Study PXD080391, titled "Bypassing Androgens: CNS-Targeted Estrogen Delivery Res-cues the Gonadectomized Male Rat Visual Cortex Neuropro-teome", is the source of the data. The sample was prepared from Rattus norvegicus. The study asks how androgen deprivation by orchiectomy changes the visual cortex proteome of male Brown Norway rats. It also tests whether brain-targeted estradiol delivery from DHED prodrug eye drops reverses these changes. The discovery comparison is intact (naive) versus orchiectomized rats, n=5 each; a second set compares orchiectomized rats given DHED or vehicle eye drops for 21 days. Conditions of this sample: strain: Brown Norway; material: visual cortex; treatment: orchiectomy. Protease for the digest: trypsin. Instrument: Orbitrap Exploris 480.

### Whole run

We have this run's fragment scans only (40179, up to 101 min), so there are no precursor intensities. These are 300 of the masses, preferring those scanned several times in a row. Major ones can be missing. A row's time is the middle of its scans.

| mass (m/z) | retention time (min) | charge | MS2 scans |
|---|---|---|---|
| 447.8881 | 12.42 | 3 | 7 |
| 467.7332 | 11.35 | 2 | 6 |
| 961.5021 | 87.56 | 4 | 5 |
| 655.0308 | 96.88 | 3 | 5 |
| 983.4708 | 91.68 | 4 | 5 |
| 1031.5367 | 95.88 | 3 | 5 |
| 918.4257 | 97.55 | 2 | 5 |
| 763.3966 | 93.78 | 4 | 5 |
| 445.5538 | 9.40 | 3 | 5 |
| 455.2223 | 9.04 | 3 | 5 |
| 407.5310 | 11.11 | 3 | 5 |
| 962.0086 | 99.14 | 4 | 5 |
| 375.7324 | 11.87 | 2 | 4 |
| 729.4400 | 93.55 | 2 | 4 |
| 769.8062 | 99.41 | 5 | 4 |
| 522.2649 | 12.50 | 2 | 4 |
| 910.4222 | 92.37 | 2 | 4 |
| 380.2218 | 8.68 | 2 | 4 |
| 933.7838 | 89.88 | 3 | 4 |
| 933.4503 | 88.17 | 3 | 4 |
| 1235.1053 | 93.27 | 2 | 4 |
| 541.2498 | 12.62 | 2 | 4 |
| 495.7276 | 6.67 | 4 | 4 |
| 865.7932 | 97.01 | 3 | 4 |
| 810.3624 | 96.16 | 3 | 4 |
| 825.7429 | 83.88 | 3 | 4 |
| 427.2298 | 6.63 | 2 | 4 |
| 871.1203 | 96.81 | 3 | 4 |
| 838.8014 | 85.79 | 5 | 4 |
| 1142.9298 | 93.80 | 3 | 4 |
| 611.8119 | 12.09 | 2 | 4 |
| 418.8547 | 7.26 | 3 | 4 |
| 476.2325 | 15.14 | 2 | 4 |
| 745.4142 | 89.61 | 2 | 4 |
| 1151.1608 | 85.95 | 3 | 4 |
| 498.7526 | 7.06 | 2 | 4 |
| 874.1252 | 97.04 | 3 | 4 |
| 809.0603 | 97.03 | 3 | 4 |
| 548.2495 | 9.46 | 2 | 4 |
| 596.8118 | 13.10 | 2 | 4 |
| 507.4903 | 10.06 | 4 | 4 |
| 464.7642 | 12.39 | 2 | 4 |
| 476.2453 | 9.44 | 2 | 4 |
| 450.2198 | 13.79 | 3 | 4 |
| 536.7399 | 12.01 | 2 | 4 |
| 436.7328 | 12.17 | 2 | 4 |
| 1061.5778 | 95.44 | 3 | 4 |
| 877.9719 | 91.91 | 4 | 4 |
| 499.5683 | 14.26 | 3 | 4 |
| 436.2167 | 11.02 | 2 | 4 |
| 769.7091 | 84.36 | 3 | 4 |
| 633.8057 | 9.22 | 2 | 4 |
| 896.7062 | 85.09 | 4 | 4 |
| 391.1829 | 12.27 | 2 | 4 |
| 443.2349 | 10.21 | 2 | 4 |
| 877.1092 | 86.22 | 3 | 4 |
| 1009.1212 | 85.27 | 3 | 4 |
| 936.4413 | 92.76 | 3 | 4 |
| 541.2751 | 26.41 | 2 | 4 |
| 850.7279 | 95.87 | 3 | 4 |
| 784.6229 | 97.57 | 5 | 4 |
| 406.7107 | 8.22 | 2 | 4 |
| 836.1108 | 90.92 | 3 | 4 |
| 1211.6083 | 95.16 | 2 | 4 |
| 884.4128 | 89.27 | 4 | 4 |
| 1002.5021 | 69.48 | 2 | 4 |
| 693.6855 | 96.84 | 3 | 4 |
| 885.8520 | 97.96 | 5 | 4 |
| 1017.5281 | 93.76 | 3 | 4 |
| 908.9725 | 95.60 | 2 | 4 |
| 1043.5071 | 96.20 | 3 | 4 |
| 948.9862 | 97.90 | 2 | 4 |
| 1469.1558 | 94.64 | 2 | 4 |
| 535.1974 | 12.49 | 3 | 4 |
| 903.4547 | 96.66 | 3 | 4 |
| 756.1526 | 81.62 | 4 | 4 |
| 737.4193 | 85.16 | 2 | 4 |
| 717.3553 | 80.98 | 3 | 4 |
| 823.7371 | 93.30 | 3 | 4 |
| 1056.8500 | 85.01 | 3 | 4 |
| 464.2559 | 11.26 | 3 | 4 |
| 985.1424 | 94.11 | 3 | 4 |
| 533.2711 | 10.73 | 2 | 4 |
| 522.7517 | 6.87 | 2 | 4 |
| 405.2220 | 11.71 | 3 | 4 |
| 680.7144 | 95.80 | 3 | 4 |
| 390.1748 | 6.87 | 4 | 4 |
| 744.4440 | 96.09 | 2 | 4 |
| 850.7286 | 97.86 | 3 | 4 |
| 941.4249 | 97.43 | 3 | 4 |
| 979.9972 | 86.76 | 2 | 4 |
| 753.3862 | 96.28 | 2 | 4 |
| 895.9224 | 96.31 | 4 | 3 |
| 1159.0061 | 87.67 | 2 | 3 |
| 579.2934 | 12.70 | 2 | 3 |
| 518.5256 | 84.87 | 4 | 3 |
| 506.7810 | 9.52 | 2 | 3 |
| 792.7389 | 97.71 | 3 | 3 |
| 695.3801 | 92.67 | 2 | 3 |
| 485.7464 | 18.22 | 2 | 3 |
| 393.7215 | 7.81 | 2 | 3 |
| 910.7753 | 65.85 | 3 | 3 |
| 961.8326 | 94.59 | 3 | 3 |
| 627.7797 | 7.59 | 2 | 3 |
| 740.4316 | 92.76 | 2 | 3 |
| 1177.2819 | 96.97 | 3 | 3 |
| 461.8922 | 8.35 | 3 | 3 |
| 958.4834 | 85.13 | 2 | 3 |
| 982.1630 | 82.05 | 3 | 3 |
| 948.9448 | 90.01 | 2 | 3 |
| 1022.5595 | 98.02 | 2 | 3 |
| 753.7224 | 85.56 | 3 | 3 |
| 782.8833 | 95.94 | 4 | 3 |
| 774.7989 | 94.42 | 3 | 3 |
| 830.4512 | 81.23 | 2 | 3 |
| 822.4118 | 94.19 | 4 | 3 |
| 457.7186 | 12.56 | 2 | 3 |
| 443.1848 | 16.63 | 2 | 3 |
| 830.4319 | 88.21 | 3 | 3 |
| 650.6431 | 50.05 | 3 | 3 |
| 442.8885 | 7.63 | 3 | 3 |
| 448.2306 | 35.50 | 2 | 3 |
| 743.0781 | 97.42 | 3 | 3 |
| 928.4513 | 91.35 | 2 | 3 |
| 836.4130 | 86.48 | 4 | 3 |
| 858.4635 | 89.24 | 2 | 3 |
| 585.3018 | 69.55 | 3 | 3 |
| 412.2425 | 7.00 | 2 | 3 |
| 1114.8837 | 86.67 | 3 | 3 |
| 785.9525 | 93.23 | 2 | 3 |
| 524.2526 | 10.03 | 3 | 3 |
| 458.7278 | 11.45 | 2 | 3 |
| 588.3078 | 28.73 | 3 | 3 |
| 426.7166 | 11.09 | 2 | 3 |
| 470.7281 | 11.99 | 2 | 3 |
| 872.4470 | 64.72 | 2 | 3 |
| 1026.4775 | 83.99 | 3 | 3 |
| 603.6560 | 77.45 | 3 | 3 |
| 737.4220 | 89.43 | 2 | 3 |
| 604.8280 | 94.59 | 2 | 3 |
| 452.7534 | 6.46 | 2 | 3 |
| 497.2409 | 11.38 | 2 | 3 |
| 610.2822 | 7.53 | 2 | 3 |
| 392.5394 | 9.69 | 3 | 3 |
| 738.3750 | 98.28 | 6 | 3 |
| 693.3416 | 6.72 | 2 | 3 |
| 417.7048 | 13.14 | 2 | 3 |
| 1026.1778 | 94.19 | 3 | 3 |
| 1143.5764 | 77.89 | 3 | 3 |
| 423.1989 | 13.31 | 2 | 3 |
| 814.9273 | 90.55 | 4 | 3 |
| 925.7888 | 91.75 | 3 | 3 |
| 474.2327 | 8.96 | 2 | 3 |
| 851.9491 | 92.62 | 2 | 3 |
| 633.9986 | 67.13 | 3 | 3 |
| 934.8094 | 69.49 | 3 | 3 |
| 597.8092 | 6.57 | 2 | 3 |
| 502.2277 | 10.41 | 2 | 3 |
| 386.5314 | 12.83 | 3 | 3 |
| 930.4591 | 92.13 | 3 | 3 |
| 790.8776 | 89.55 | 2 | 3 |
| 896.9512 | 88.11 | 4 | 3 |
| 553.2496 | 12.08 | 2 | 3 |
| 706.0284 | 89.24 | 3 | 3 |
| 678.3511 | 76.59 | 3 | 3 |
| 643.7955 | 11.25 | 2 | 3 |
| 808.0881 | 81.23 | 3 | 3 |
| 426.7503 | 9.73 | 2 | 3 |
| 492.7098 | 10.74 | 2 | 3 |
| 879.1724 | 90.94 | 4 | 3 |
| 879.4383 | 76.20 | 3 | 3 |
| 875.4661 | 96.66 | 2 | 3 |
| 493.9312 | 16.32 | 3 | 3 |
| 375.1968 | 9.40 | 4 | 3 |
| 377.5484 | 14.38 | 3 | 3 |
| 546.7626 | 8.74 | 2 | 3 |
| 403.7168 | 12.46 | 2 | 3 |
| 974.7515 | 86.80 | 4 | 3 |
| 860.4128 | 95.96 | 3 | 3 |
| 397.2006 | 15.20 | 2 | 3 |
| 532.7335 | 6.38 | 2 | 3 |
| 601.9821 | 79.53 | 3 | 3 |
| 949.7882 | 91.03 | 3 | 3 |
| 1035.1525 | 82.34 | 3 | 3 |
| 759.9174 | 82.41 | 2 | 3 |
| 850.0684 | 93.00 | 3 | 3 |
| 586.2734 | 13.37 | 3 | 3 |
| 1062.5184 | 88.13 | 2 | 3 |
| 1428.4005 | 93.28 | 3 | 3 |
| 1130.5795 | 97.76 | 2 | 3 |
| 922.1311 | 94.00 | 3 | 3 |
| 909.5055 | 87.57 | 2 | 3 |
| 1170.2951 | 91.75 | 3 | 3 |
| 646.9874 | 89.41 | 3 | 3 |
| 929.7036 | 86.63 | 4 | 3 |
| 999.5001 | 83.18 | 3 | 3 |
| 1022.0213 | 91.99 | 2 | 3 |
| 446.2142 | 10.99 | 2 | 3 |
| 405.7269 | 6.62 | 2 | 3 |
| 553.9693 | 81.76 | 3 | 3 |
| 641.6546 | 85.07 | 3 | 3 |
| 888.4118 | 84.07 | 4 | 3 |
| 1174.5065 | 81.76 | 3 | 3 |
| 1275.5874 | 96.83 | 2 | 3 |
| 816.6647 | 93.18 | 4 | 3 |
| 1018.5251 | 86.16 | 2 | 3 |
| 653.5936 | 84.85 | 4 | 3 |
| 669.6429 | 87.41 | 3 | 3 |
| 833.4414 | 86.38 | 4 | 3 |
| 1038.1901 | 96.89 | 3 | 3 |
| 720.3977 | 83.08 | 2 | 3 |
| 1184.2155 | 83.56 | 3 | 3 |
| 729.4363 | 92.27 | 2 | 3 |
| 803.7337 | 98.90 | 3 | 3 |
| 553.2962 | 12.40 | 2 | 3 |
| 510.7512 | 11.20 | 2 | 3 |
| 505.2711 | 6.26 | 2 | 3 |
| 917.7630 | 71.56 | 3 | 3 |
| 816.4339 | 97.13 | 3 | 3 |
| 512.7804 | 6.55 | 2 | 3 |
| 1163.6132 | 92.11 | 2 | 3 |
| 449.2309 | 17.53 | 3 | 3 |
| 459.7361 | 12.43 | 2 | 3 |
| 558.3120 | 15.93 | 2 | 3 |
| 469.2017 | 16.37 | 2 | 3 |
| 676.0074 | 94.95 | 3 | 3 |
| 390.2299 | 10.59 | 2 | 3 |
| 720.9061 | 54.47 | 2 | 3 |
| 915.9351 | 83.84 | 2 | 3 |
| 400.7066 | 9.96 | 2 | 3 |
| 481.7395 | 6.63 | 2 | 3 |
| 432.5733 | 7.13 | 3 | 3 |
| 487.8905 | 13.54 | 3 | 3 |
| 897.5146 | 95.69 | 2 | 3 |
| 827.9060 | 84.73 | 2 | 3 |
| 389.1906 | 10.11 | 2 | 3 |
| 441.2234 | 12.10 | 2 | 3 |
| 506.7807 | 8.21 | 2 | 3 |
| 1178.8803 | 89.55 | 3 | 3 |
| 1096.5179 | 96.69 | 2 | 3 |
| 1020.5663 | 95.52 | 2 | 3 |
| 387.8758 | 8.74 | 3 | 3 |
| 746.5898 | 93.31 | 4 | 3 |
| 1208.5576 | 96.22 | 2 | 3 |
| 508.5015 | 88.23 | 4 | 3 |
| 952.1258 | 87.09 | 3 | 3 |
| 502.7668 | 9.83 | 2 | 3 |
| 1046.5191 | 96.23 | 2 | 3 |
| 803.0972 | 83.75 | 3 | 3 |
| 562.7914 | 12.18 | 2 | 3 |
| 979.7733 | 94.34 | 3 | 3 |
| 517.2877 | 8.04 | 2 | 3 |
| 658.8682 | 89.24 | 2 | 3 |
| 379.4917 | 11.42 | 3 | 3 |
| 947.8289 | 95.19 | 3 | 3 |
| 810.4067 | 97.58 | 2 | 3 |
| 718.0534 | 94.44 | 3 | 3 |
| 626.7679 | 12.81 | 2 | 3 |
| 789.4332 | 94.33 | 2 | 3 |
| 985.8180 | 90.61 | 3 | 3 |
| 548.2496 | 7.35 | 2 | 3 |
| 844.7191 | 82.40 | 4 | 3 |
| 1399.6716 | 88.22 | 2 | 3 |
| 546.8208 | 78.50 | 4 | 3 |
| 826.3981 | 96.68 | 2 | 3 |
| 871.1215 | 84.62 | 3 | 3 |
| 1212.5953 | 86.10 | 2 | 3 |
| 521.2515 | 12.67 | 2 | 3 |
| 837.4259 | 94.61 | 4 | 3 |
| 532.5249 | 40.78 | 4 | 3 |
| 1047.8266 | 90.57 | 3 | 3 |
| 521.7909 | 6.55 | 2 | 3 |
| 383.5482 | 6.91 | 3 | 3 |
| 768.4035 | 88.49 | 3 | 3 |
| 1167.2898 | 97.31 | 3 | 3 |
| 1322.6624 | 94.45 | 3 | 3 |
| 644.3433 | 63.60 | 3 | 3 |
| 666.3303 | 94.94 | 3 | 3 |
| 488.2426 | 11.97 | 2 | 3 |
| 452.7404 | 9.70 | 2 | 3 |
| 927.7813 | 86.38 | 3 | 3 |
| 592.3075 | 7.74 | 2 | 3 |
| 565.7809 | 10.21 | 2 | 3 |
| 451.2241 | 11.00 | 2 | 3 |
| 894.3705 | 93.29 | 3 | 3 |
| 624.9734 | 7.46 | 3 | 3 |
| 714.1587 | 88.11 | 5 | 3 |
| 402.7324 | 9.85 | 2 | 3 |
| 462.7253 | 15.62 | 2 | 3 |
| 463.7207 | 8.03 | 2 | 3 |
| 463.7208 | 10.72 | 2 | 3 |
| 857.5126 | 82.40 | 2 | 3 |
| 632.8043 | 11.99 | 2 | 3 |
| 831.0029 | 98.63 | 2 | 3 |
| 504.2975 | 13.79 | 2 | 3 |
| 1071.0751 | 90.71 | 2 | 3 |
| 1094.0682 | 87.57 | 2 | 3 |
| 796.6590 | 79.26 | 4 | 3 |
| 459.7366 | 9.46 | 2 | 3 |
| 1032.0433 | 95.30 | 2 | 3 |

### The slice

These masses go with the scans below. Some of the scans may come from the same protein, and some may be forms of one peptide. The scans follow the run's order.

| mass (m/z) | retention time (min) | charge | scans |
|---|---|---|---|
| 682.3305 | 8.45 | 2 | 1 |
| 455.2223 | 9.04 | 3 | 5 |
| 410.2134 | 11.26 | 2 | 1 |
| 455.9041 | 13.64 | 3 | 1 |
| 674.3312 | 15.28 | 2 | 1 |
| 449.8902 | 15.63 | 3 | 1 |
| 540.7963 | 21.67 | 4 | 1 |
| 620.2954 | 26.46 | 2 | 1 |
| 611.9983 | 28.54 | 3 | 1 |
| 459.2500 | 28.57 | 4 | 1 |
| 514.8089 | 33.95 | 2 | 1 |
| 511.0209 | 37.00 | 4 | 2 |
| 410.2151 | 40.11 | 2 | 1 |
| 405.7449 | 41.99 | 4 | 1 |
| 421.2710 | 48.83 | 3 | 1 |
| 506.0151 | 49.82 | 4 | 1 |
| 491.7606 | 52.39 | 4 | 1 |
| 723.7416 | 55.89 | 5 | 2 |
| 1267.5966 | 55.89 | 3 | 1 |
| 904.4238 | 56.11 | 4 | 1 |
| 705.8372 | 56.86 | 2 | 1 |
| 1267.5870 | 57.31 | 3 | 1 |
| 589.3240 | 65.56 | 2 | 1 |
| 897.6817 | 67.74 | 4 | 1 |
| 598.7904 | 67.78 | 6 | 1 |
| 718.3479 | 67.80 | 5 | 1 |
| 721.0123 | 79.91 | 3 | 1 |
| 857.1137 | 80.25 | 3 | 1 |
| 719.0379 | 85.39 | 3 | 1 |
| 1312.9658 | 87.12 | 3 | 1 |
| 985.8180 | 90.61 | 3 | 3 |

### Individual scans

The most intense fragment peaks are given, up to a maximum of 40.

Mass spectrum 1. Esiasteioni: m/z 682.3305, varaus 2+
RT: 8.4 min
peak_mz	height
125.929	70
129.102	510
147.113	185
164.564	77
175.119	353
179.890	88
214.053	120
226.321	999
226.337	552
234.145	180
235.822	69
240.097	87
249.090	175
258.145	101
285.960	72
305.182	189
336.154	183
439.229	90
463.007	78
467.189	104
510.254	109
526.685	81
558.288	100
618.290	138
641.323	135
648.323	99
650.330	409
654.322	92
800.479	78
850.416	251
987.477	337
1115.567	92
Shortlist:
#1 TM[+15.9949]KHTTDLDASK (prob. 0.99)
Protein: Creatine kinase U-type, mitochondrial (Ckmt1, P25809)
Peak labels: y1-H2O+ (129.10); y1+ (147.11); y2+ (234.15); b2+ (249.09); y3+ (305.18); y10++ (558.29); y6+ (648.32); parent-CH4SO++ (650.33); y8+ (850.42); y9+ (987.48); y10+ (1115.57)

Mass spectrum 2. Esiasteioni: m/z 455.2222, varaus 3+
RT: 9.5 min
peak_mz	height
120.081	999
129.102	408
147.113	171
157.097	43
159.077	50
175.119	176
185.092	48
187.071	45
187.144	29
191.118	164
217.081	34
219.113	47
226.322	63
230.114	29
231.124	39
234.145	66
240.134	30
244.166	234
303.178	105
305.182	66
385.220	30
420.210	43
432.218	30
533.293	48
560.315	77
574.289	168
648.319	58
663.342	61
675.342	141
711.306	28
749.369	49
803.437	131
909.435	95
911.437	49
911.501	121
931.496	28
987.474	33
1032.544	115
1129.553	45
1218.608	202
The same neutral mass as scan 1, at another charge. The peaks in common include scan 1's y1+, y2+, y3+, y6+ and y9+.
Shortlist:
#1 TM[+15.9949]KHTTDLDASK (prob. 0.90)
Protein: Creatine kinase U-type, mitochondrial (Ckmt1, P25809)
Peak labels: y1-H2O+ (129.10); y1+ (147.11); b2-CH4SO+ (185.09); y2+ (234.15); y3+ (305.18); y4+ (420.21); y5+ (533.29); y6+ (648.32); y7+ (749.37); y9+ (987.47)

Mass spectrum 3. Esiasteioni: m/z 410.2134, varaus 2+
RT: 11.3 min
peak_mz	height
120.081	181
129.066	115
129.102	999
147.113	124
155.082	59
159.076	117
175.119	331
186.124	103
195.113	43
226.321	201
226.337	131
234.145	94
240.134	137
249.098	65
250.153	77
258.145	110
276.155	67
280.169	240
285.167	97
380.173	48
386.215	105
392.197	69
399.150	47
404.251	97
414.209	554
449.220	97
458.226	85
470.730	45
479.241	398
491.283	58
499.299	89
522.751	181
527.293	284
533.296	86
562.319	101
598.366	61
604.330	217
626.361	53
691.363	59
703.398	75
Shortlist:
#1 GAEASAVSK (prob. 0.90)
Protein: MARCKS-related protein (Marcksl1, Q9EPH2)
Peak labels: b2+ (129.07); y1-H2O+ (129.10); y1+ (147.11); y2+ (234.15); y4+ (404.25); y5+ (491.28); y6+ (562.32); y7+ (691.36)
Further peaks fit a co-eluting peptide: RQEIVAEKEK [z=3] - y2+ (276.16); b2+ (285.17); b3+ (414.21); b4+ (527.29); y4+ (533.30); y5+ (604.33); b5+ (626.36); y6+ (703.40)

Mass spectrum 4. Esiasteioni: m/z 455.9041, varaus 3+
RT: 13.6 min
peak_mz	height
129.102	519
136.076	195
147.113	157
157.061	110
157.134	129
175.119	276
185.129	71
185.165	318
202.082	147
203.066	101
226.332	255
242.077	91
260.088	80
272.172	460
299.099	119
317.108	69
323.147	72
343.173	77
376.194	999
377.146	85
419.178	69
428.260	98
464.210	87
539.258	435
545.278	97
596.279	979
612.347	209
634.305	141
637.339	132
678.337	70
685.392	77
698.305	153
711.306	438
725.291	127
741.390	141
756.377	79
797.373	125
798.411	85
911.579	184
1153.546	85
Shortlist:
#1 VISMEKGGNM[+15.9949]KR (prob. 0.85)
Protein: Creatine kinase U-type, mitochondrial (Ckmt1, P25809) (or a close relative)
Peak labels: y1+ (175.12); a2+ (185.17); y6+ (678.34); y10+ (1153.55)
Further peaks fit a co-eluting peptide: GGSDGYGSGR [z=2] - b3+ (202.08); b4+ (317.11); y4+ (376.19); y5+ (539.26); y6+ (596.28); y7+ (711.31)

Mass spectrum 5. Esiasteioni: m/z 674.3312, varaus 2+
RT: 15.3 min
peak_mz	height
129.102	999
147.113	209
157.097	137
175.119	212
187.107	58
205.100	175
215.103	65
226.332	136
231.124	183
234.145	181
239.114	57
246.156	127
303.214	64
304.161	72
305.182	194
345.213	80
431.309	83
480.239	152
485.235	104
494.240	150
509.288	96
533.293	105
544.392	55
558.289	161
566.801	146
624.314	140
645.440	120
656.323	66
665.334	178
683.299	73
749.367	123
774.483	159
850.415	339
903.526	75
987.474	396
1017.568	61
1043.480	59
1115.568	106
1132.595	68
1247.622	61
Against scan 2, the neutral mass is about 16.00 Da lighter. The peaks in common include scan 2's y1+, y2+, y3+, y5+, y7+ and y9+.
Shortlist:
#1 TMKHTTDLDASK (prob. 0.99)
Protein: Creatine kinase U-type, mitochondrial (Ckmt1, P25809)
Peak labels: y1-H2O+ (129.10); y1+ (147.11); a2+ (205.10); y2+ (234.15); internal HT (239.11); y3+ (305.18); b4-H2O+ (480.24); y9-H2O++ (485.24); y9++ (494.24); y5+ (533.29); y10++ (558.29); y7+ (749.37); y8+ (850.42); y9+ (987.47); b9+ (1043.48); y10+ (1115.57)
Further peaks fit a co-eluting peptide: VDDNEETIKKR [z=2] - y1+ (175.12); b2+ (215.10); y2+ (303.21); y3+ (431.31); y4+ (544.39); y5+ (645.44); y6+ (774.48); y7+ (903.53); y8+ (1017.57); y9+ (1132.60); y10+ (1247.62)

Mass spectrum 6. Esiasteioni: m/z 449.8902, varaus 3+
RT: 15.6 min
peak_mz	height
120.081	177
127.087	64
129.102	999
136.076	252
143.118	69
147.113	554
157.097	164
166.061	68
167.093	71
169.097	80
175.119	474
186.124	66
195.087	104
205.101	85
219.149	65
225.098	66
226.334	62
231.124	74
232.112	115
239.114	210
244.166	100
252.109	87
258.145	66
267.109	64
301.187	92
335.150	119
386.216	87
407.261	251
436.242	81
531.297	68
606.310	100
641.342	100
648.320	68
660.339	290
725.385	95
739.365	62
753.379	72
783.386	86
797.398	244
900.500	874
Shortlist:
#1 TMKHTTDLDASK (prob. 0.60)
Protein: Creatine kinase U-type, mitochondrial (Ckmt1, P25809), if the peptide is right
Peak labels: y1-H2O+ (129.10); y1+ (147.11); a2+ (205.10); y5-H2O++ (258.15); y6+ (648.32)

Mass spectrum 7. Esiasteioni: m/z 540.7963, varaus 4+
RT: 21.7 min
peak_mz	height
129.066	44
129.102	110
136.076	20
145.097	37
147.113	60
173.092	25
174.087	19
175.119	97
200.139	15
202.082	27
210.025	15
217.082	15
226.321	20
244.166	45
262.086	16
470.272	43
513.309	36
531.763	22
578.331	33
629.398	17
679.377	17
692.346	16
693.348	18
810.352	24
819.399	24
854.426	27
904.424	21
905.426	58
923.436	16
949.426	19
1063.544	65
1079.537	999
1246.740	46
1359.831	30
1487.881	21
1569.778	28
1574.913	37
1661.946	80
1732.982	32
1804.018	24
Shortlist:
#1 AGGGGGAASSQLSSKPRPKPPPR (prob. 0.90)
Protein: Centromere protein V (Cenpv, D4A9A3)
Peak labels: b2+ (129.07); y1+ (175.12); y16+++ (578.33); y11+ (1246.74); y12+ (1359.83); y13+ (1487.88); y14+ (1574.91); y15+ (1661.95); y16+ (1732.98); y17+ (1804.02)

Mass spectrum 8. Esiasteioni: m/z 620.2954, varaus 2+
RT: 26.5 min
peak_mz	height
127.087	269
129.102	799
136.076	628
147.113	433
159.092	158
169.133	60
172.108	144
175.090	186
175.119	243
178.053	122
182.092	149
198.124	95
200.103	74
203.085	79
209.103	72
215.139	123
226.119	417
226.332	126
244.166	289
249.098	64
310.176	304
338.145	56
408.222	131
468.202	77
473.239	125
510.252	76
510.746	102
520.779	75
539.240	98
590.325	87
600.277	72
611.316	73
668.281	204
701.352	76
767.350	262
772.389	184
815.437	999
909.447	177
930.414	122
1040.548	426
Shortlist:
#1 AMQHAEVYYK (prob. 0.99)
Protein: Polysaccharide biosynthesis domain containing 1 (Pbdc1, G3V6C3)
Peak labels: y1-H2O+ (129.10); Y immonium (136.08); y1+ (147.11); a2+ (175.09); b2+ (203.09); y2+ (310.18); internal HAE (338.15); b4+ (468.20); y3+ (473.24); y8-H2O++ (510.25); y8-NH3++ (510.75); b5+ (539.24); b6+ (668.28); y5+ (701.35); b7+ (767.35); y6+ (772.39); y7+ (909.45); b8+ (930.41)

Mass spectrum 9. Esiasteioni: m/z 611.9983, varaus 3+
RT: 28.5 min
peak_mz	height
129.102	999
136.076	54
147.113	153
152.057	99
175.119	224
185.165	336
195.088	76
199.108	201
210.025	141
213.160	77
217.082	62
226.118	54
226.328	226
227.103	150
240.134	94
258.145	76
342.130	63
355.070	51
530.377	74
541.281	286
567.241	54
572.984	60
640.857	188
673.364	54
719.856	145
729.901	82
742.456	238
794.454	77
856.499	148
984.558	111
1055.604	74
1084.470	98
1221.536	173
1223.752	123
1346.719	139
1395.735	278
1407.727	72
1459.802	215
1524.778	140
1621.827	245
Shortlist:
#1 VIPEDGPAAQNPDKVKR (prob. 0.99)
Protein: 2-oxoglutarate dehydrogenase complex component E1 (Ogdh, Q5XI78)
Peak labels: y1+ (175.12); a2+ (185.17); b2+ (213.16); internal GPA (226.12); internal PAA (240.13); internal PED (342.13); y4+ (530.38); y15+++ (541.28); internal PEDGPA (567.24); y12++ (640.86); y6+ (742.46); y7+ (856.50); y8+ (984.56); y9+ (1055.60); y13+ (1395.74); y14+ (1524.78); y15+ (1621.83)

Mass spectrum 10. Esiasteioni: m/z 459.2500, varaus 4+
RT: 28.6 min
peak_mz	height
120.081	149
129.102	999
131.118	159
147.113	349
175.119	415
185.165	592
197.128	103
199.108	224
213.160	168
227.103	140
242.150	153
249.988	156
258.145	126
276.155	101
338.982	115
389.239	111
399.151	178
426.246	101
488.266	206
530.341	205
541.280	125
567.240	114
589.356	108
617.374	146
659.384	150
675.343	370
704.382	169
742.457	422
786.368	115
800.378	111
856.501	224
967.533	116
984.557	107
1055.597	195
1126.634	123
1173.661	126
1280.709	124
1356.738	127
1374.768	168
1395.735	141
Same neutral mass as scan 9, in a different charge state and at about the same time. Recurring here: scan 9's b2+, y1+, y6+, y7+, y8+, y9+, y13+ and y15+++.
Shortlist:
#1 VIPEDGPAAQNPDKVKR (prob. 0.99)
Protein: 2-oxoglutarate dehydrogenase complex component E1 (Ogdh, Q5XI78)
Peak labels: y1+ (175.12); a2+ (185.17); b2+ (213.16); internal PEDG (399.15); y15+++ (541.28); internal PEDGPA (567.24); y6+ (742.46); y7+ (856.50); y8-NH3+ (967.53); y8+ (984.56); y9+ (1055.60); y10+ (1126.63); y12+ (1280.71); y13+ (1395.74)

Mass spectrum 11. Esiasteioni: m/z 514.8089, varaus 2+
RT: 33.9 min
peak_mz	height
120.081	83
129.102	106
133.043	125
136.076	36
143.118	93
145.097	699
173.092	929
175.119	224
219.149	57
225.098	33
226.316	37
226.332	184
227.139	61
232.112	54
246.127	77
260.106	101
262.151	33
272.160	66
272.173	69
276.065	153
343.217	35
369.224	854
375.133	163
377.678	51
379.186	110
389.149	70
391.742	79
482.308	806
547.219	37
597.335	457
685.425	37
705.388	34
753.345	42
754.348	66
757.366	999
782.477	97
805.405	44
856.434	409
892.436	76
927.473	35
Shortlist:
#1 LPLLSKDSR (prob. 0.90)
Protein: Creatine kinase U-type, mitochondrial (Ckmt1, P25809)
Peak labels: y1+ (175.12); y2+ (262.15); y6+ (705.39)
Further peaks fit a co-eluting peptide: TAVC[+57.0215]DIPPR [z=2] - b2+ (173.09); b3+ (272.16); y2+ (272.17); y3+ (369.22); y4+ (482.31); b5+ (547.22); y5+ (597.34); y6+ (757.37); y7+ (856.43); y8+ (927.47)

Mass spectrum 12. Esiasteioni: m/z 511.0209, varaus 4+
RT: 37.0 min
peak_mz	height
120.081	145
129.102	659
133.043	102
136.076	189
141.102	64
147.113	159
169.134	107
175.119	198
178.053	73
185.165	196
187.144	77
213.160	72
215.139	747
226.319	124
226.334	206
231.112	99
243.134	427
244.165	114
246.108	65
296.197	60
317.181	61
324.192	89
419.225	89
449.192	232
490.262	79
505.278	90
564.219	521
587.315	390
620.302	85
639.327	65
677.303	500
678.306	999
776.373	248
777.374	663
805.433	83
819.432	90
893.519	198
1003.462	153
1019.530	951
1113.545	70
Shortlist:
#1 AKPVWYAGRDPAAAPATGNK (prob. 0.60)
Protein: 2-oxoglutarate dehydrogenase complex component E1 (Ogdh, Q5XI78), if the peptide is right
Peak labels: y1-H2O+ (129.10); Y immonium (136.08); y1+ (147.11); y4+ (419.23); y5+ (490.26); y6+ (587.32)
Further peaks fit a co-eluting peptide: ELVLDNC[+57.0215]R [z=2] - y1+ (175.12); b2+ (243.13); y3+ (449.19); y4+ (564.22); y5+ (677.30); y6+ (776.37)

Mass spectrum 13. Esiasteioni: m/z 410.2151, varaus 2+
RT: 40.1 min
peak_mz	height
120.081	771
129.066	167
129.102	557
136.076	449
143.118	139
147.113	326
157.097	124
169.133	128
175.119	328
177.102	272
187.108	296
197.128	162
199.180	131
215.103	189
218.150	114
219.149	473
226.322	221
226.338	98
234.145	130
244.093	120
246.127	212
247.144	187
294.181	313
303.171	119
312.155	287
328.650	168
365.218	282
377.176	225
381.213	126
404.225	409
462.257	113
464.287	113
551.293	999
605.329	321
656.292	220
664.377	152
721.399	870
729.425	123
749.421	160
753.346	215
Shortlist: no confident match

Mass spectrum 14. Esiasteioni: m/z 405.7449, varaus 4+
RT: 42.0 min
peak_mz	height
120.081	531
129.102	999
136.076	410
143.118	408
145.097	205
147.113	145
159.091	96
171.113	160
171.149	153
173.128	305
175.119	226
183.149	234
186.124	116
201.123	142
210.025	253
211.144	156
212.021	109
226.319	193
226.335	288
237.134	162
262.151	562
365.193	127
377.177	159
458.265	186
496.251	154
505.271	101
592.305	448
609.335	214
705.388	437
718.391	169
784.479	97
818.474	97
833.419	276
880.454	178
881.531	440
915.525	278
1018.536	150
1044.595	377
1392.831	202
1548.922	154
Against scan 11, this peptide measures about 591.35 Da heavier. The peaks in common include that scan's y1+, y2+ and y6+.
Shortlist:
#1 AGVHVKLPLLSKDSR (prob. 0.99)
Protein: Creatine kinase U-type, mitochondrial (Ckmt1, P25809)
Peak labels: y1+ (175.12); y2+ (262.15); b4+ (365.19); y3+ (377.18); y8++ (458.27); y4+ (505.27); y5+ (592.31); y6+ (705.39); b8-H2O+ (784.48); y7+ (818.47); y8+ (915.53); y12+ (1392.83); y14+ (1548.92)

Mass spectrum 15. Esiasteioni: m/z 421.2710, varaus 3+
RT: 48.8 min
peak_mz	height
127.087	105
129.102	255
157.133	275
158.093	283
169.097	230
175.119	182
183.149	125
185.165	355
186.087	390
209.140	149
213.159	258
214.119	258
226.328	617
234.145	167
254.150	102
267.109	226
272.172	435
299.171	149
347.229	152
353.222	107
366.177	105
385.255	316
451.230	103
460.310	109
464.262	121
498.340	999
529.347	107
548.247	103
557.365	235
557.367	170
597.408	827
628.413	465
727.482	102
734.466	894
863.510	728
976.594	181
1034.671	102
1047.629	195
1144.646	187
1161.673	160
Against scan 14, this peptide measures about 358.16 Da lighter. Moved by the same mass: scan 14's y5+ to 234.15 (y2+ here), y6+ to 347.23 (y3+ here), y7+ to 460.31 (y4+ here), y8+ to 557.37 (y5+ here), y12+ to 1034.67 (y9+ here).
Shortlist:
#1 AGVHVKLPLLSK (prob. 0.90)
Protein: Creatine kinase U-type, mitochondrial (Ckmt1, P25809)
Peak labels: y1-H2O+ (129.10); y2+ (234.15); y3+ (347.23); b7++ (353.22); y4+ (460.31); b5+ (464.26); y5+ (557.37); y9+ (1034.67)

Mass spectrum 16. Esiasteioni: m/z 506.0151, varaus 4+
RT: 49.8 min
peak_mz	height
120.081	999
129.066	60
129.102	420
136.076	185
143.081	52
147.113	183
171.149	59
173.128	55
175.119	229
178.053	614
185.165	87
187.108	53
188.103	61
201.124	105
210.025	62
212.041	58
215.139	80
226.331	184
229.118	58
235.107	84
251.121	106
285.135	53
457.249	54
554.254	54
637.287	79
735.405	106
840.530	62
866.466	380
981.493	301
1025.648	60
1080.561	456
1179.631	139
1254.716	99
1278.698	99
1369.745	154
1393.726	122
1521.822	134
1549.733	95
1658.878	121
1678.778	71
Shortlist:
#1 NTFHKDVVVDLVC[+57.0215]YRR (prob. 0.99)
Protein: 2-oxoglutarate dehydrogenase complex component E1 (Ogdh, Q5XI78)
Peak labels: F immonium (120.08); Y immonium (136.08); y1+ (175.12); a2+ (188.10); internal DL-CO (201.12); internal DL (229.12); internal FH (285.14); y4-NH3+ (637.29); y6+ (866.47); y7+ (981.49); y8+ (1080.56); y9+ (1179.63); y10+ (1278.70); y11+ (1393.73); y12+ (1521.82); y13+ (1658.88)

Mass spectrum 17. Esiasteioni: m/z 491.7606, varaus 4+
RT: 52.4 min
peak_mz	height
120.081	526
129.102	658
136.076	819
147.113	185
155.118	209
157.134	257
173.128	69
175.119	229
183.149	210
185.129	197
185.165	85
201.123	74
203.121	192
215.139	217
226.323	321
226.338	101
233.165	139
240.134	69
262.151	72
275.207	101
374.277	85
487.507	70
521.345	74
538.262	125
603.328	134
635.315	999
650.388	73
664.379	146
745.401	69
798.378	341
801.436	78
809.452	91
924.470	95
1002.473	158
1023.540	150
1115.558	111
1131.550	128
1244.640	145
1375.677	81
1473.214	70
Relative to scan 16, this peptide measures about 57.02 Da lighter. Shared peaks include scan 16's y1+. Shifted by that mass: that scan's y6+ to 809.45, y7+ to 924.47, y8+ to 1023.54.
Shortlist:
#1 NTFHKDVVVDLVCYRR (prob. 0.80)
Protein: 2-oxoglutarate dehydrogenase complex component E1 (Ogdh, Q5XI78), if the peptide is right
Peak labels: F immonium (120.08); Y immonium (136.08); y1+ (175.12); parent-NH3++++ (487.51); y13++ (801.44); y6+ (809.45); y7+ (924.47); y8+ (1023.54)

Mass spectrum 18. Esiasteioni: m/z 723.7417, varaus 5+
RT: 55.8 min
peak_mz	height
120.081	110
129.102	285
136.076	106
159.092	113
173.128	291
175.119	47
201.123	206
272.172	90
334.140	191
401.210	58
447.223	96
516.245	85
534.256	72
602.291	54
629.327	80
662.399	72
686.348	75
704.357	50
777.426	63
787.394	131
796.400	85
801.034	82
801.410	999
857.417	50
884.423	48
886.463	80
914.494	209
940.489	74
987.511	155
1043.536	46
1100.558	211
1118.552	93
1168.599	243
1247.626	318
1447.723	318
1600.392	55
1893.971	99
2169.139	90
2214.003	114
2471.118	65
Shortlist:
#1 EAQKYPNAELAWC[+57.0215]QEEHKNQGYYDYVKPR (prob. 0.90)
Protein: 2-oxoglutarate dehydrogenase complex component E1 (Ogdh, Q5XI78)
Peak labels: Y immonium (136.08); W immonium (159.09); y1+ (175.12); y2+ (272.17); b9++ (516.25); b5-H2O+ (602.29); y5+ (662.40); y6+ (777.43); b8-H2O+ (884.42); y7+ (940.49); y17+ (2214.00); y19+ (2471.12)
Further peaks fit a co-eluting peptide: GGTLMTVTGEVEPR [z=2] - y5+ (629.33); y6+ (686.35); y7+ (787.39); y8+ (886.46); y9+ (987.51); y10+ (1118.55)

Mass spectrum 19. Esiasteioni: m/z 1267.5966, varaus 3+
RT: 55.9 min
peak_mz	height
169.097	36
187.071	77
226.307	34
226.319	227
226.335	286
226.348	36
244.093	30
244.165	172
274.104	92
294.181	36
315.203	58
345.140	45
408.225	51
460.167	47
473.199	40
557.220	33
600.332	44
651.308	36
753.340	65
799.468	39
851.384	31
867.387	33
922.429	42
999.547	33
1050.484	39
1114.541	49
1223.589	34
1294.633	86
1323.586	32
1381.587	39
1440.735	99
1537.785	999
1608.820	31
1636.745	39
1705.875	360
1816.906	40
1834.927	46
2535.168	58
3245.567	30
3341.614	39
Shortlist:
#1 GEGESPPVNGADEAAGATGDAIEPAPPSQEAEAKGEVAPK (prob. 0.90)
Protein: MARCKS-related protein (Marcksl1, Q9EPH2)
Peak labels: internal PA (169.10); b2+ (187.07); b3+ (244.09); y2+ (244.17); internal GES (274.10); internal PPV (294.18); y3+ (315.20); internal SQE (345.14); internal PPVN (408.23); b5+ (460.17); b6+ (557.22); y6+ (600.33); b8+ (753.34); y8+ (799.47); b9+ (867.39); y10+ (999.55); b15+ (1381.59); y14+ (1440.74); y15+ (1537.79); y16+ (1608.82); y17+ (1705.88); y18-H2O+ (1816.91); y18+ (1834.93); y35+ (3341.61)

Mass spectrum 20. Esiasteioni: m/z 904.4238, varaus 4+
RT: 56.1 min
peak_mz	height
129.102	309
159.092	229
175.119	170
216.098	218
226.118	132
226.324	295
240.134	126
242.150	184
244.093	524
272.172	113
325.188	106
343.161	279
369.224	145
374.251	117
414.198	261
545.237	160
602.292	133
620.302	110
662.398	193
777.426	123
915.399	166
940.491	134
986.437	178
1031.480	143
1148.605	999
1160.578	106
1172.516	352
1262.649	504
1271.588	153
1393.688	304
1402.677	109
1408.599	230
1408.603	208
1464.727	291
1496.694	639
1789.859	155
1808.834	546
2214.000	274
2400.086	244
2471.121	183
The same neutral mass as scan 18, in a different charge state and at about the same time. Shared peaks include that scan's y1+, y2+, y5+, y6+, y7+, y17+ and y19+.
Shortlist:
#1 EAQKYPNAELAWC[+57.0215]QEEHKNQGYYDYVKPR (prob. 0.90)
Protein: 2-oxoglutarate dehydrogenase complex component E1 (Ogdh, Q5XI78)
Peak labels: W immonium (159.09); y1+ (175.12); y2+ (272.17); b5-H2O+ (602.29); b5+ (620.30); y5+ (662.40); y6+ (777.43); y7+ (940.49); b9+ (1031.48); y9+ (1160.58); y11+ (1402.68); y17+ (2214.00); y18+ (2400.09); y19+ (2471.12)

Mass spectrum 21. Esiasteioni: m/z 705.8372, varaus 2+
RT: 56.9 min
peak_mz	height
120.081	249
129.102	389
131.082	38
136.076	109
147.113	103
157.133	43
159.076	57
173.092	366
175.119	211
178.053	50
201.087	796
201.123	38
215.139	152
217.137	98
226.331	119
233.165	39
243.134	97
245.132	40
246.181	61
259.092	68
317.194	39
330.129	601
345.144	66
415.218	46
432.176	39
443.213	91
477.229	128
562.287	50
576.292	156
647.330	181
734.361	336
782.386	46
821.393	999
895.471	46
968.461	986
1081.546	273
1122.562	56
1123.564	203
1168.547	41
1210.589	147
Shortlist:
#1 AEELFSSAVC[+57.0215]AAR (prob. 0.99)
Protein: Chronophin (Pdxp, Q8VD52)
Peak labels: F immonium (120.08); internal SA-CO (131.08); internal SA (159.08); a2+ (173.09); y1+ (175.12); b2+ (201.09); internal EL-CO (215.14); internal EL (243.13); internal EE (259.09); y3+ (317.19); b3+ (330.13); a4+ (415.22); b4+ (443.21); y5+ (576.29); y6+ (647.33); y7+ (734.36); y8+ (821.39); y9+ (968.46); y10+ (1081.55); y11+ (1210.59)

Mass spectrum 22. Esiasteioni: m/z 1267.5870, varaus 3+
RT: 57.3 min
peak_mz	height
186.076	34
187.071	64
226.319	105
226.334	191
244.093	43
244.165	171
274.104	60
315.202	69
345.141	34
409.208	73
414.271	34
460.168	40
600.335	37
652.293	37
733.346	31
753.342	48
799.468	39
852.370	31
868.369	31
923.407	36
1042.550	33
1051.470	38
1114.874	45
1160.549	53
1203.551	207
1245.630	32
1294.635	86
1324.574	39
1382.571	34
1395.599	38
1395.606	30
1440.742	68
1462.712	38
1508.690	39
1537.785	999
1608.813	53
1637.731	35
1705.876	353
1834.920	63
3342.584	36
The same precursor as scan 19. Shared peaks include that scan's y3+, y6+, y8+, y14+, y15+, y16+, y17+ and y18+.
Shortlist:
#1 GEGESPPVNGADEAAGATGDAIEPAPPSQEAEAKGEVAPK (prob. 0.90)
Protein: MARCKS-related protein (Marcksl1, Q9EPH2)
Peak labels: b2+ (187.07); b3+ (244.09); y2+ (244.17); internal GES (274.10); y3+ (315.20); internal SQE (345.14); y4+ (414.27); b5+ (460.17); y6+ (600.34); b8+ (753.34); y8+ (799.47); y14+ (1440.74); y15+ (1537.79); y16+ (1608.81); y17+ (1705.88); y18+ (1834.92)

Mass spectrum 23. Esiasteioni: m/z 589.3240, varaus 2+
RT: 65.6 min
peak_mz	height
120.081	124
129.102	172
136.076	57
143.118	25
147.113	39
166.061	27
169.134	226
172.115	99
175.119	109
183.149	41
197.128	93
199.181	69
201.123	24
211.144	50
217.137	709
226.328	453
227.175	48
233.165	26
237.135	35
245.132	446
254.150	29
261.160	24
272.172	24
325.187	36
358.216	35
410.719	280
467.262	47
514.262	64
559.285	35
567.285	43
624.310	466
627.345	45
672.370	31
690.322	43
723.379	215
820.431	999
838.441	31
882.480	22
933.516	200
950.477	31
Shortlist:
#1 MLLHQRSHR (prob. 0.75)
Protein: Zinc finger protein 467 (Znf467, Q5RJR4), if the peptide is right
Peak labels: y1+ (175.12); internal LL-CO (199.18); a2+ (217.14); internal LL (227.18); b2+ (245.13); b3+ (358.22); y6++ (410.72); y7++ (467.26); y6+ (820.43); y7+ (933.52)
Further peaks fit a co-eluting peptide: IREDLPNLESSEETEQINKHFHNTLEHLR [z=6] - b4+ (514.26); b5+ (627.35); b7+ (838.44); y7+ (882.48)

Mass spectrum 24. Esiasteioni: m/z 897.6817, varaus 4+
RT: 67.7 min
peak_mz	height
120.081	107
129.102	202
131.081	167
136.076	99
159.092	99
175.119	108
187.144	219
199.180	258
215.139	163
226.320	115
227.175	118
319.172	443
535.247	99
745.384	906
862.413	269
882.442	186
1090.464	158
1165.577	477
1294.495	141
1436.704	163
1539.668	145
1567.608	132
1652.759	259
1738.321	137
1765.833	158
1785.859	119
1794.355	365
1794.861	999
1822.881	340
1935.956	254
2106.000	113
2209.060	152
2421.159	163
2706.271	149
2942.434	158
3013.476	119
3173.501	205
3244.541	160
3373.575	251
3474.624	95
Shortlist:
#1 LTEAC[+57.0215]AHLRDPDC[+57.0215]LLVATDRDPWHPLTDGSR (prob. 0.99)
Protein: Chronophin (Pdxp, Q8VD52)
Peak labels: W immonium (159.09); y1+ (175.12); a2+ (187.14); internal LL-CO (199.18); b2+ (215.14); internal LL (227.18); y3+ (319.17); y5+ (535.25); y7+ (745.38); y15++ (862.41); y8+ (882.44); y10+ (1165.58); y12+ (1436.70); b13+ (1539.67); b14+ (1652.76); b15+ (1765.83); parent++ (1794.36); parent++ isotope (1794.86); y16+ (1822.88); b17+ (1935.96); y21+ (2421.16); b23+ (2706.27); y25+ (2942.43); y26+ (3013.48); y27+ (3173.50); y28+ (3244.54); y29+ (3373.58); y30+ (3474.62)

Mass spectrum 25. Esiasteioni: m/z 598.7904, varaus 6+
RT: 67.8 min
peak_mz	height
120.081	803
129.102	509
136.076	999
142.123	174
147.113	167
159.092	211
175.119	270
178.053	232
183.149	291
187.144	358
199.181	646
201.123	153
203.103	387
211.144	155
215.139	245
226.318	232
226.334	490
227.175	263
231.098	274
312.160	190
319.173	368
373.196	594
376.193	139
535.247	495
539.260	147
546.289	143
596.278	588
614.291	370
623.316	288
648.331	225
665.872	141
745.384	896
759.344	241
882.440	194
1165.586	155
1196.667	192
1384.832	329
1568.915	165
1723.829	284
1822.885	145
The same neutral mass as scan 24, at another charge and at about the same time. The peaks in common include scan 24's b2+, y1+, y3+, y5+, y7+, y8+, y10+ and y16+.
Shortlist:
#1 LTEAC[+57.0215]AHLRDPDC[+57.0215]LLVATDRDPWHPLTDGSR (prob. 0.90)
Protein: Chronophin (Pdxp, Q8VD52)
Peak labels: W immonium (159.09); y1+ (175.12); a2+ (187.14); b2+ (215.14); y3+ (319.17); y7++ (373.20); y5+ (535.25); y6+ (648.33); y7+ (745.38); y8+ (882.44); y10+ (1165.59); y15+ (1723.83); y16+ (1822.89)

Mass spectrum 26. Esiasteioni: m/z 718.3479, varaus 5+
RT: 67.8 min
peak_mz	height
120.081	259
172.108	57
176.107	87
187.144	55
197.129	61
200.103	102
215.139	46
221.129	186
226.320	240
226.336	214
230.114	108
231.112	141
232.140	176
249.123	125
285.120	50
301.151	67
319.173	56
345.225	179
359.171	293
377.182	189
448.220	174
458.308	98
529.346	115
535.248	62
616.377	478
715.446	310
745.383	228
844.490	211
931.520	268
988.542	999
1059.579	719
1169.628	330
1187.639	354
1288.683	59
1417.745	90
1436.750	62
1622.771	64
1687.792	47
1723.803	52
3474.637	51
The same neutral mass as scan 25, at another charge and at about the same time. The peaks in common include that scan's b2+, y3+, y5+, y7+ and y15+.
Shortlist:
#1 LTEAC[+57.0215]AHLRDPDC[+57.0215]LLVATDRDPWHPLTDGSR (prob. 0.60)
Protein: Chronophin (Pdxp, Q8VD52), if the peptide is right
Peak labels: a2+ (187.14); b2-H2O+ (197.13); b2+ (215.14); y3+ (319.17); y5+ (535.25); y7+ (745.38); y28++ (1622.77); y15+ (1723.80); y30+ (3474.64)

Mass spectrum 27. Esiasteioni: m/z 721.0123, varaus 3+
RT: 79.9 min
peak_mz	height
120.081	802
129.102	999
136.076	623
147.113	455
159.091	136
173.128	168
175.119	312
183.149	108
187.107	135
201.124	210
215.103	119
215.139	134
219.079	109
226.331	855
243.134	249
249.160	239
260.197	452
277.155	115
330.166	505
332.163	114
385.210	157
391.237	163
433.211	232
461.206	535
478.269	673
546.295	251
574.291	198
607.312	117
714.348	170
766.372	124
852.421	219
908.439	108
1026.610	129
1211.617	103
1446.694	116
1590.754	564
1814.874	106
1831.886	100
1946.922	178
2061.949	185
Shortlist:
#1 VDDQIYSEFRENFETLR (prob. 0.99)
Protein: Polysaccharide biosynthesis domain containing 1 (Pbdc1, G3V6C3)
Peak labels: F immonium (120.08); Y immonium (136.08); y1+ (175.12); a2+ (187.11); b2+ (215.10); y11++ (714.35); y13++ (852.42); y7+ (908.44); y9+ (1211.62); y12+ (1590.75); y14-NH3+ (1814.87); y14+ (1831.89); y15+ (1946.92); y16+ (2061.95)

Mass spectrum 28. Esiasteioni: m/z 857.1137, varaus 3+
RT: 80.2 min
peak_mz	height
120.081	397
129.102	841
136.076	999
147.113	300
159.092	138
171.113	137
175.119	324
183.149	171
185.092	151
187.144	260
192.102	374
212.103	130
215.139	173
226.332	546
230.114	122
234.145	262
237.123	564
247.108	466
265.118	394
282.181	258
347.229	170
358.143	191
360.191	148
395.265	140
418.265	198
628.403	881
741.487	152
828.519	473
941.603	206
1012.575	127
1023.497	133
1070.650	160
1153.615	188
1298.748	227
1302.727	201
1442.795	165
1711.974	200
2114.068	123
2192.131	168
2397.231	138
Shortlist:
#1 YTLGESQGYKGSPMEISLPIALSK (prob. 0.99)
Protein: Leukotriene A-4 hydrolase (Lta4h, P30349)
Peak labels: y1-H2O+ (129.10); Y immonium (136.08); y1+ (147.11); internal LG (171.11); internal SP (185.09); internal TL-CO (187.14); internal TL (215.14); y2+ (234.15); a2+ (237.12); b2-H2O+ (247.11); b2+ (265.12); internal PIA (282.18); y3+ (347.23); internal PME (358.14); b3-H2O+ (360.19); internal LPIA (395.27); y4+ (418.27); y6+ (628.40); y7+ (741.49); y8+ (828.52); y9+ (941.60); y10+ (1070.65); y12+ (1298.75); y14+ (1442.80); y21+ (2192.13)

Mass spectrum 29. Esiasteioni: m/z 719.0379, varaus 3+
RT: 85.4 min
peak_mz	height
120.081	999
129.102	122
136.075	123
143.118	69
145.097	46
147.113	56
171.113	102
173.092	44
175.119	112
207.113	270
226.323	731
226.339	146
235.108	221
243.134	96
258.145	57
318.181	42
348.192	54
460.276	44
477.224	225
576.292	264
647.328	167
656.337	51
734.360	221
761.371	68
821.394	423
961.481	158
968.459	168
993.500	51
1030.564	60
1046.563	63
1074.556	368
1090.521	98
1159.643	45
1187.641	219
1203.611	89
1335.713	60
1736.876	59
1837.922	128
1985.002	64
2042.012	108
Against scan 21, this peptide measures about 744.43 Da heavier. Recurring here: scan 21's y1+, y5+, y6+, y7+, y8+ and y9+. Shifted by that mass: scan 21's b3+ to 1074.56 (b10+ here), b4+ to 1187.64 (b11+ here).
Shortlist:
#1 LGFTGLRAEELFSSAVC[+57.0215]AAR (prob. 0.99)
Protein: Chronophin (Pdxp, Q8VD52)
Peak labels: F immonium (120.08); a2+ (143.12); b2+ (171.11); y1+ (175.12); internal FS-CO (207.11); internal FS (235.11); internal EL (243.13); internal SAV (258.15); b3+ (318.18); internal LFS (348.19); y4+ (477.22); y5+ (576.29); y6+ (647.33); y7+ (734.36); y8+ (821.39); y9+ (968.46); a10+ (1046.56); b10+ (1074.56); a11+ (1159.64); b11+ (1187.64); y16+ (1736.88); y17+ (1837.92); y18+ (1985.00); y19+ (2042.01)

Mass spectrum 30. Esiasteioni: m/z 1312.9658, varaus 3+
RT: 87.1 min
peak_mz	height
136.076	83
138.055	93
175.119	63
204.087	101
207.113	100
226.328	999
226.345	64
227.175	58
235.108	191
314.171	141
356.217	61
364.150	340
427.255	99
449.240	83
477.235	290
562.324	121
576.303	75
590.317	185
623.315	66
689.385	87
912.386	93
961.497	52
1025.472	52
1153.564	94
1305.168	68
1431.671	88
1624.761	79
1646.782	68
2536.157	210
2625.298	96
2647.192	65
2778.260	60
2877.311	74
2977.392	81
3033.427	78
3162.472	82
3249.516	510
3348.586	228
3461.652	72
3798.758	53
Shortlist:
#1 YAELLVSQGVVNQPEYEEEISKYDKIC[+57.0215]EEAFTR (prob. 0.99)
Protein: 2-oxoglutarate dehydrogenase complex component E1 (Ogdh, Q5XI78)
Peak labels: Y immonium (136.08); y1+ (175.12); a2+ (207.11); internal LL (227.18); b2+ (235.11); internal AEL (314.17); internal ELL (356.22); b3+ (364.15); internal AELL (427.26); a4+ (449.24); b4+ (477.24); a5+ (562.32); b5+ (590.32); y5+ (623.32); b6+ (689.39); y7+ (912.39); b9+ (961.50); y8+ (1025.47); y9+ (1153.56); y11+ (1431.67); y27++ (1624.76); y13+ (1646.78); y20+ (2536.16); y21-NH3+ (2647.19); y22+ (2778.26); y23+ (2877.31); y25+ (3033.43)

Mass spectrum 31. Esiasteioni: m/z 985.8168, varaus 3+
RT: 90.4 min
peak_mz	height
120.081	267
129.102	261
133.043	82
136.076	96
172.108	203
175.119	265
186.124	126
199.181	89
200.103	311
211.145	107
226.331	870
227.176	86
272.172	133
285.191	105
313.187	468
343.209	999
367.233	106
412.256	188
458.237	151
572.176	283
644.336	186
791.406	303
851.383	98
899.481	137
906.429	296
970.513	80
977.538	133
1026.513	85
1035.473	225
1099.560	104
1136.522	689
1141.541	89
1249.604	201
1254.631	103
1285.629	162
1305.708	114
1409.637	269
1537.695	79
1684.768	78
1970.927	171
Shortlist:
#1 QALVVGKPSPYMFQC[+57.0215]ITEDFSVDPAR (prob. 0.99)
Protein: Chronophin (Pdxp, Q8VD52)
Peak labels: F immonium (120.08); C(cam) immonium (133.04); Y immonium (136.08); y3++ (172.11); y1+ (175.12); internal GK (186.12); b2+ (200.10); a3+ (285.19); b3+ (313.19); y3+ (343.21); b4+ (412.26); y4+ (458.24); y6+ (644.34); y7+ (791.41); y8+ (906.43); y9+ (1035.47); y10+ (1136.52); y11+ (1249.60); y12+ (1409.64); y13+ (1537.70); y14+ (1684.77)

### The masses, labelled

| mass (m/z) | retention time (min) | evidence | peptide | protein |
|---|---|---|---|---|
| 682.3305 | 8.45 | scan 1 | TM[+15.9949]KHTTDLDASK | Ckmt1 |
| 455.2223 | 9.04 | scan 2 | TM[+15.9949]KHTTDLDASK | Ckmt1 |
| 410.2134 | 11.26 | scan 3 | GAEASAVSK | Marcksl1 |
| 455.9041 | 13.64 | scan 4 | VISMEKGGNM[+15.9949]KR | Ckmt1 (or a close relative) |
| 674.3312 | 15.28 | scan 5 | TMKHTTDLDASK | Ckmt1 |
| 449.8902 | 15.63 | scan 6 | TMKHTTDLDASK (uncertain) | Ckmt1, if the peptide is right |
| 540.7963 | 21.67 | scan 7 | AGGGGGAASSQLSSKPRPKPPPR | Cenpv |
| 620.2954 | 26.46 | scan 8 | AMQHAEVYYK | Pbdc1 |
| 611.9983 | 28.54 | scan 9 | VIPEDGPAAQNPDKVKR | Ogdh |
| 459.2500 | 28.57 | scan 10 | VIPEDGPAAQNPDKVKR | Ogdh |
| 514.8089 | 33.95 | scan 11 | LPLLSKDSR | Ckmt1 |
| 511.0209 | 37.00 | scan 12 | AKPVWYAGRDPAAAPATGNK (uncertain) | Ogdh, if the peptide is right |
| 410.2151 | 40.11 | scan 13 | unlabelled | - |
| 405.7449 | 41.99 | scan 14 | AGVHVKLPLLSKDSR | Ckmt1 |
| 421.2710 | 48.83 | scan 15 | AGVHVKLPLLSK | Ckmt1 |
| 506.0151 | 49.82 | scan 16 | NTFHKDVVVDLVC[+57.0215]YRR | Ogdh |
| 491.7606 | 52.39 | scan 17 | NTFHKDVVVDLVCYRR (uncertain) | Ogdh, if the peptide is right |
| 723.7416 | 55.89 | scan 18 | EAQKYPNAELAWC[+57.0215]QEEHKNQGYYDYVKPR | Ogdh |
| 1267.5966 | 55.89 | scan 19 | GEGESPPVNGADEAAGATGDAIEPAPPSQEAEAKGEVAPK | Marcksl1 |
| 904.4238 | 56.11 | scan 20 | EAQKYPNAELAWC[+57.0215]QEEHKNQGYYDYVKPR | Ogdh |
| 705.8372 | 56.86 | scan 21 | AEELFSSAVC[+57.0215]AAR | Pdxp |
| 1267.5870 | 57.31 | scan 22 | GEGESPPVNGADEAAGATGDAIEPAPPSQEAEAKGEVAPK | Marcksl1 |
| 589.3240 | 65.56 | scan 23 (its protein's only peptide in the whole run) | MLLHQRSHR (uncertain) | Znf467, if the peptide is right (rests on one peptide) |
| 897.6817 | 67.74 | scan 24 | LTEAC[+57.0215]AHLRDPDC[+57.0215]LLVATDRDPWHPLTDGSR | Pdxp |
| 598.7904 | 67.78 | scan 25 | LTEAC[+57.0215]AHLRDPDC[+57.0215]LLVATDRDPWHPLTDGSR | Pdxp |
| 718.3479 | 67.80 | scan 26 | LTEAC[+57.0215]AHLRDPDC[+57.0215]LLVATDRDPWHPLTDGSR (uncertain) | Pdxp, if the peptide is right |
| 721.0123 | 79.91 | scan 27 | VDDQIYSEFRENFETLR | Pbdc1 |
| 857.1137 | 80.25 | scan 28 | YTLGESQGYKGSPMEISLPIALSK | Lta4h |
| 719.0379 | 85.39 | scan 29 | LGFTGLRAEELFSSAVC[+57.0215]AAR | Pdxp |
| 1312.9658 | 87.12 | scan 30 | YAELLVSQGVVNQPEYEEEISKYDKIC[+57.0215]EEAFTR | Ogdh |
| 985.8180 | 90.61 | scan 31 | QALVVGKPSPYMFQC[+57.0215]ITEDFSVDPAR | Pdxp |

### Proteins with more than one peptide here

- Scans 1, 2, 4, 5, 11, 14 and 15: 5 peptides of Creatine kinase U-type, mitochondrial (Ckmt1, P25809). These scans cover residues 138-149, 271-282 and 327-341 of its 418 residues. 1 of the peptides could also come from a close relative. Scan 6 may belong here too.
- Scans 3, 19 and 22: 2 peptides of MARCKS-related protein (Marcksl1, Q9EPH2). These scans cover residues 44-83 and 158-166 of its 199 residues.
- Scans 8 and 27: 2 peptides of Polysaccharide biosynthesis domain containing 1 (Pbdc1, G3V6C3). These scans cover residues 43-52 and 67-83 of its 228 residues.
- Scans 9, 10, 16, 18, 20 and 30: 4 peptides of 2-oxoglutarate dehydrogenase complex component E1 (Ogdh, Q5XI78). These scans cover residues 495-510, 540-572, 884-900 and 944-972 of its 1023 residues. Scans 12 and 17 may belong here too.
- Scans 21, 24, 25, 29 and 31: 4 peptides of Chronophin (Pdxp, Q8VD52). These scans cover residues 75-94, 155-185 and 203-228 of its 309 residues. Scan 26 may belong here too.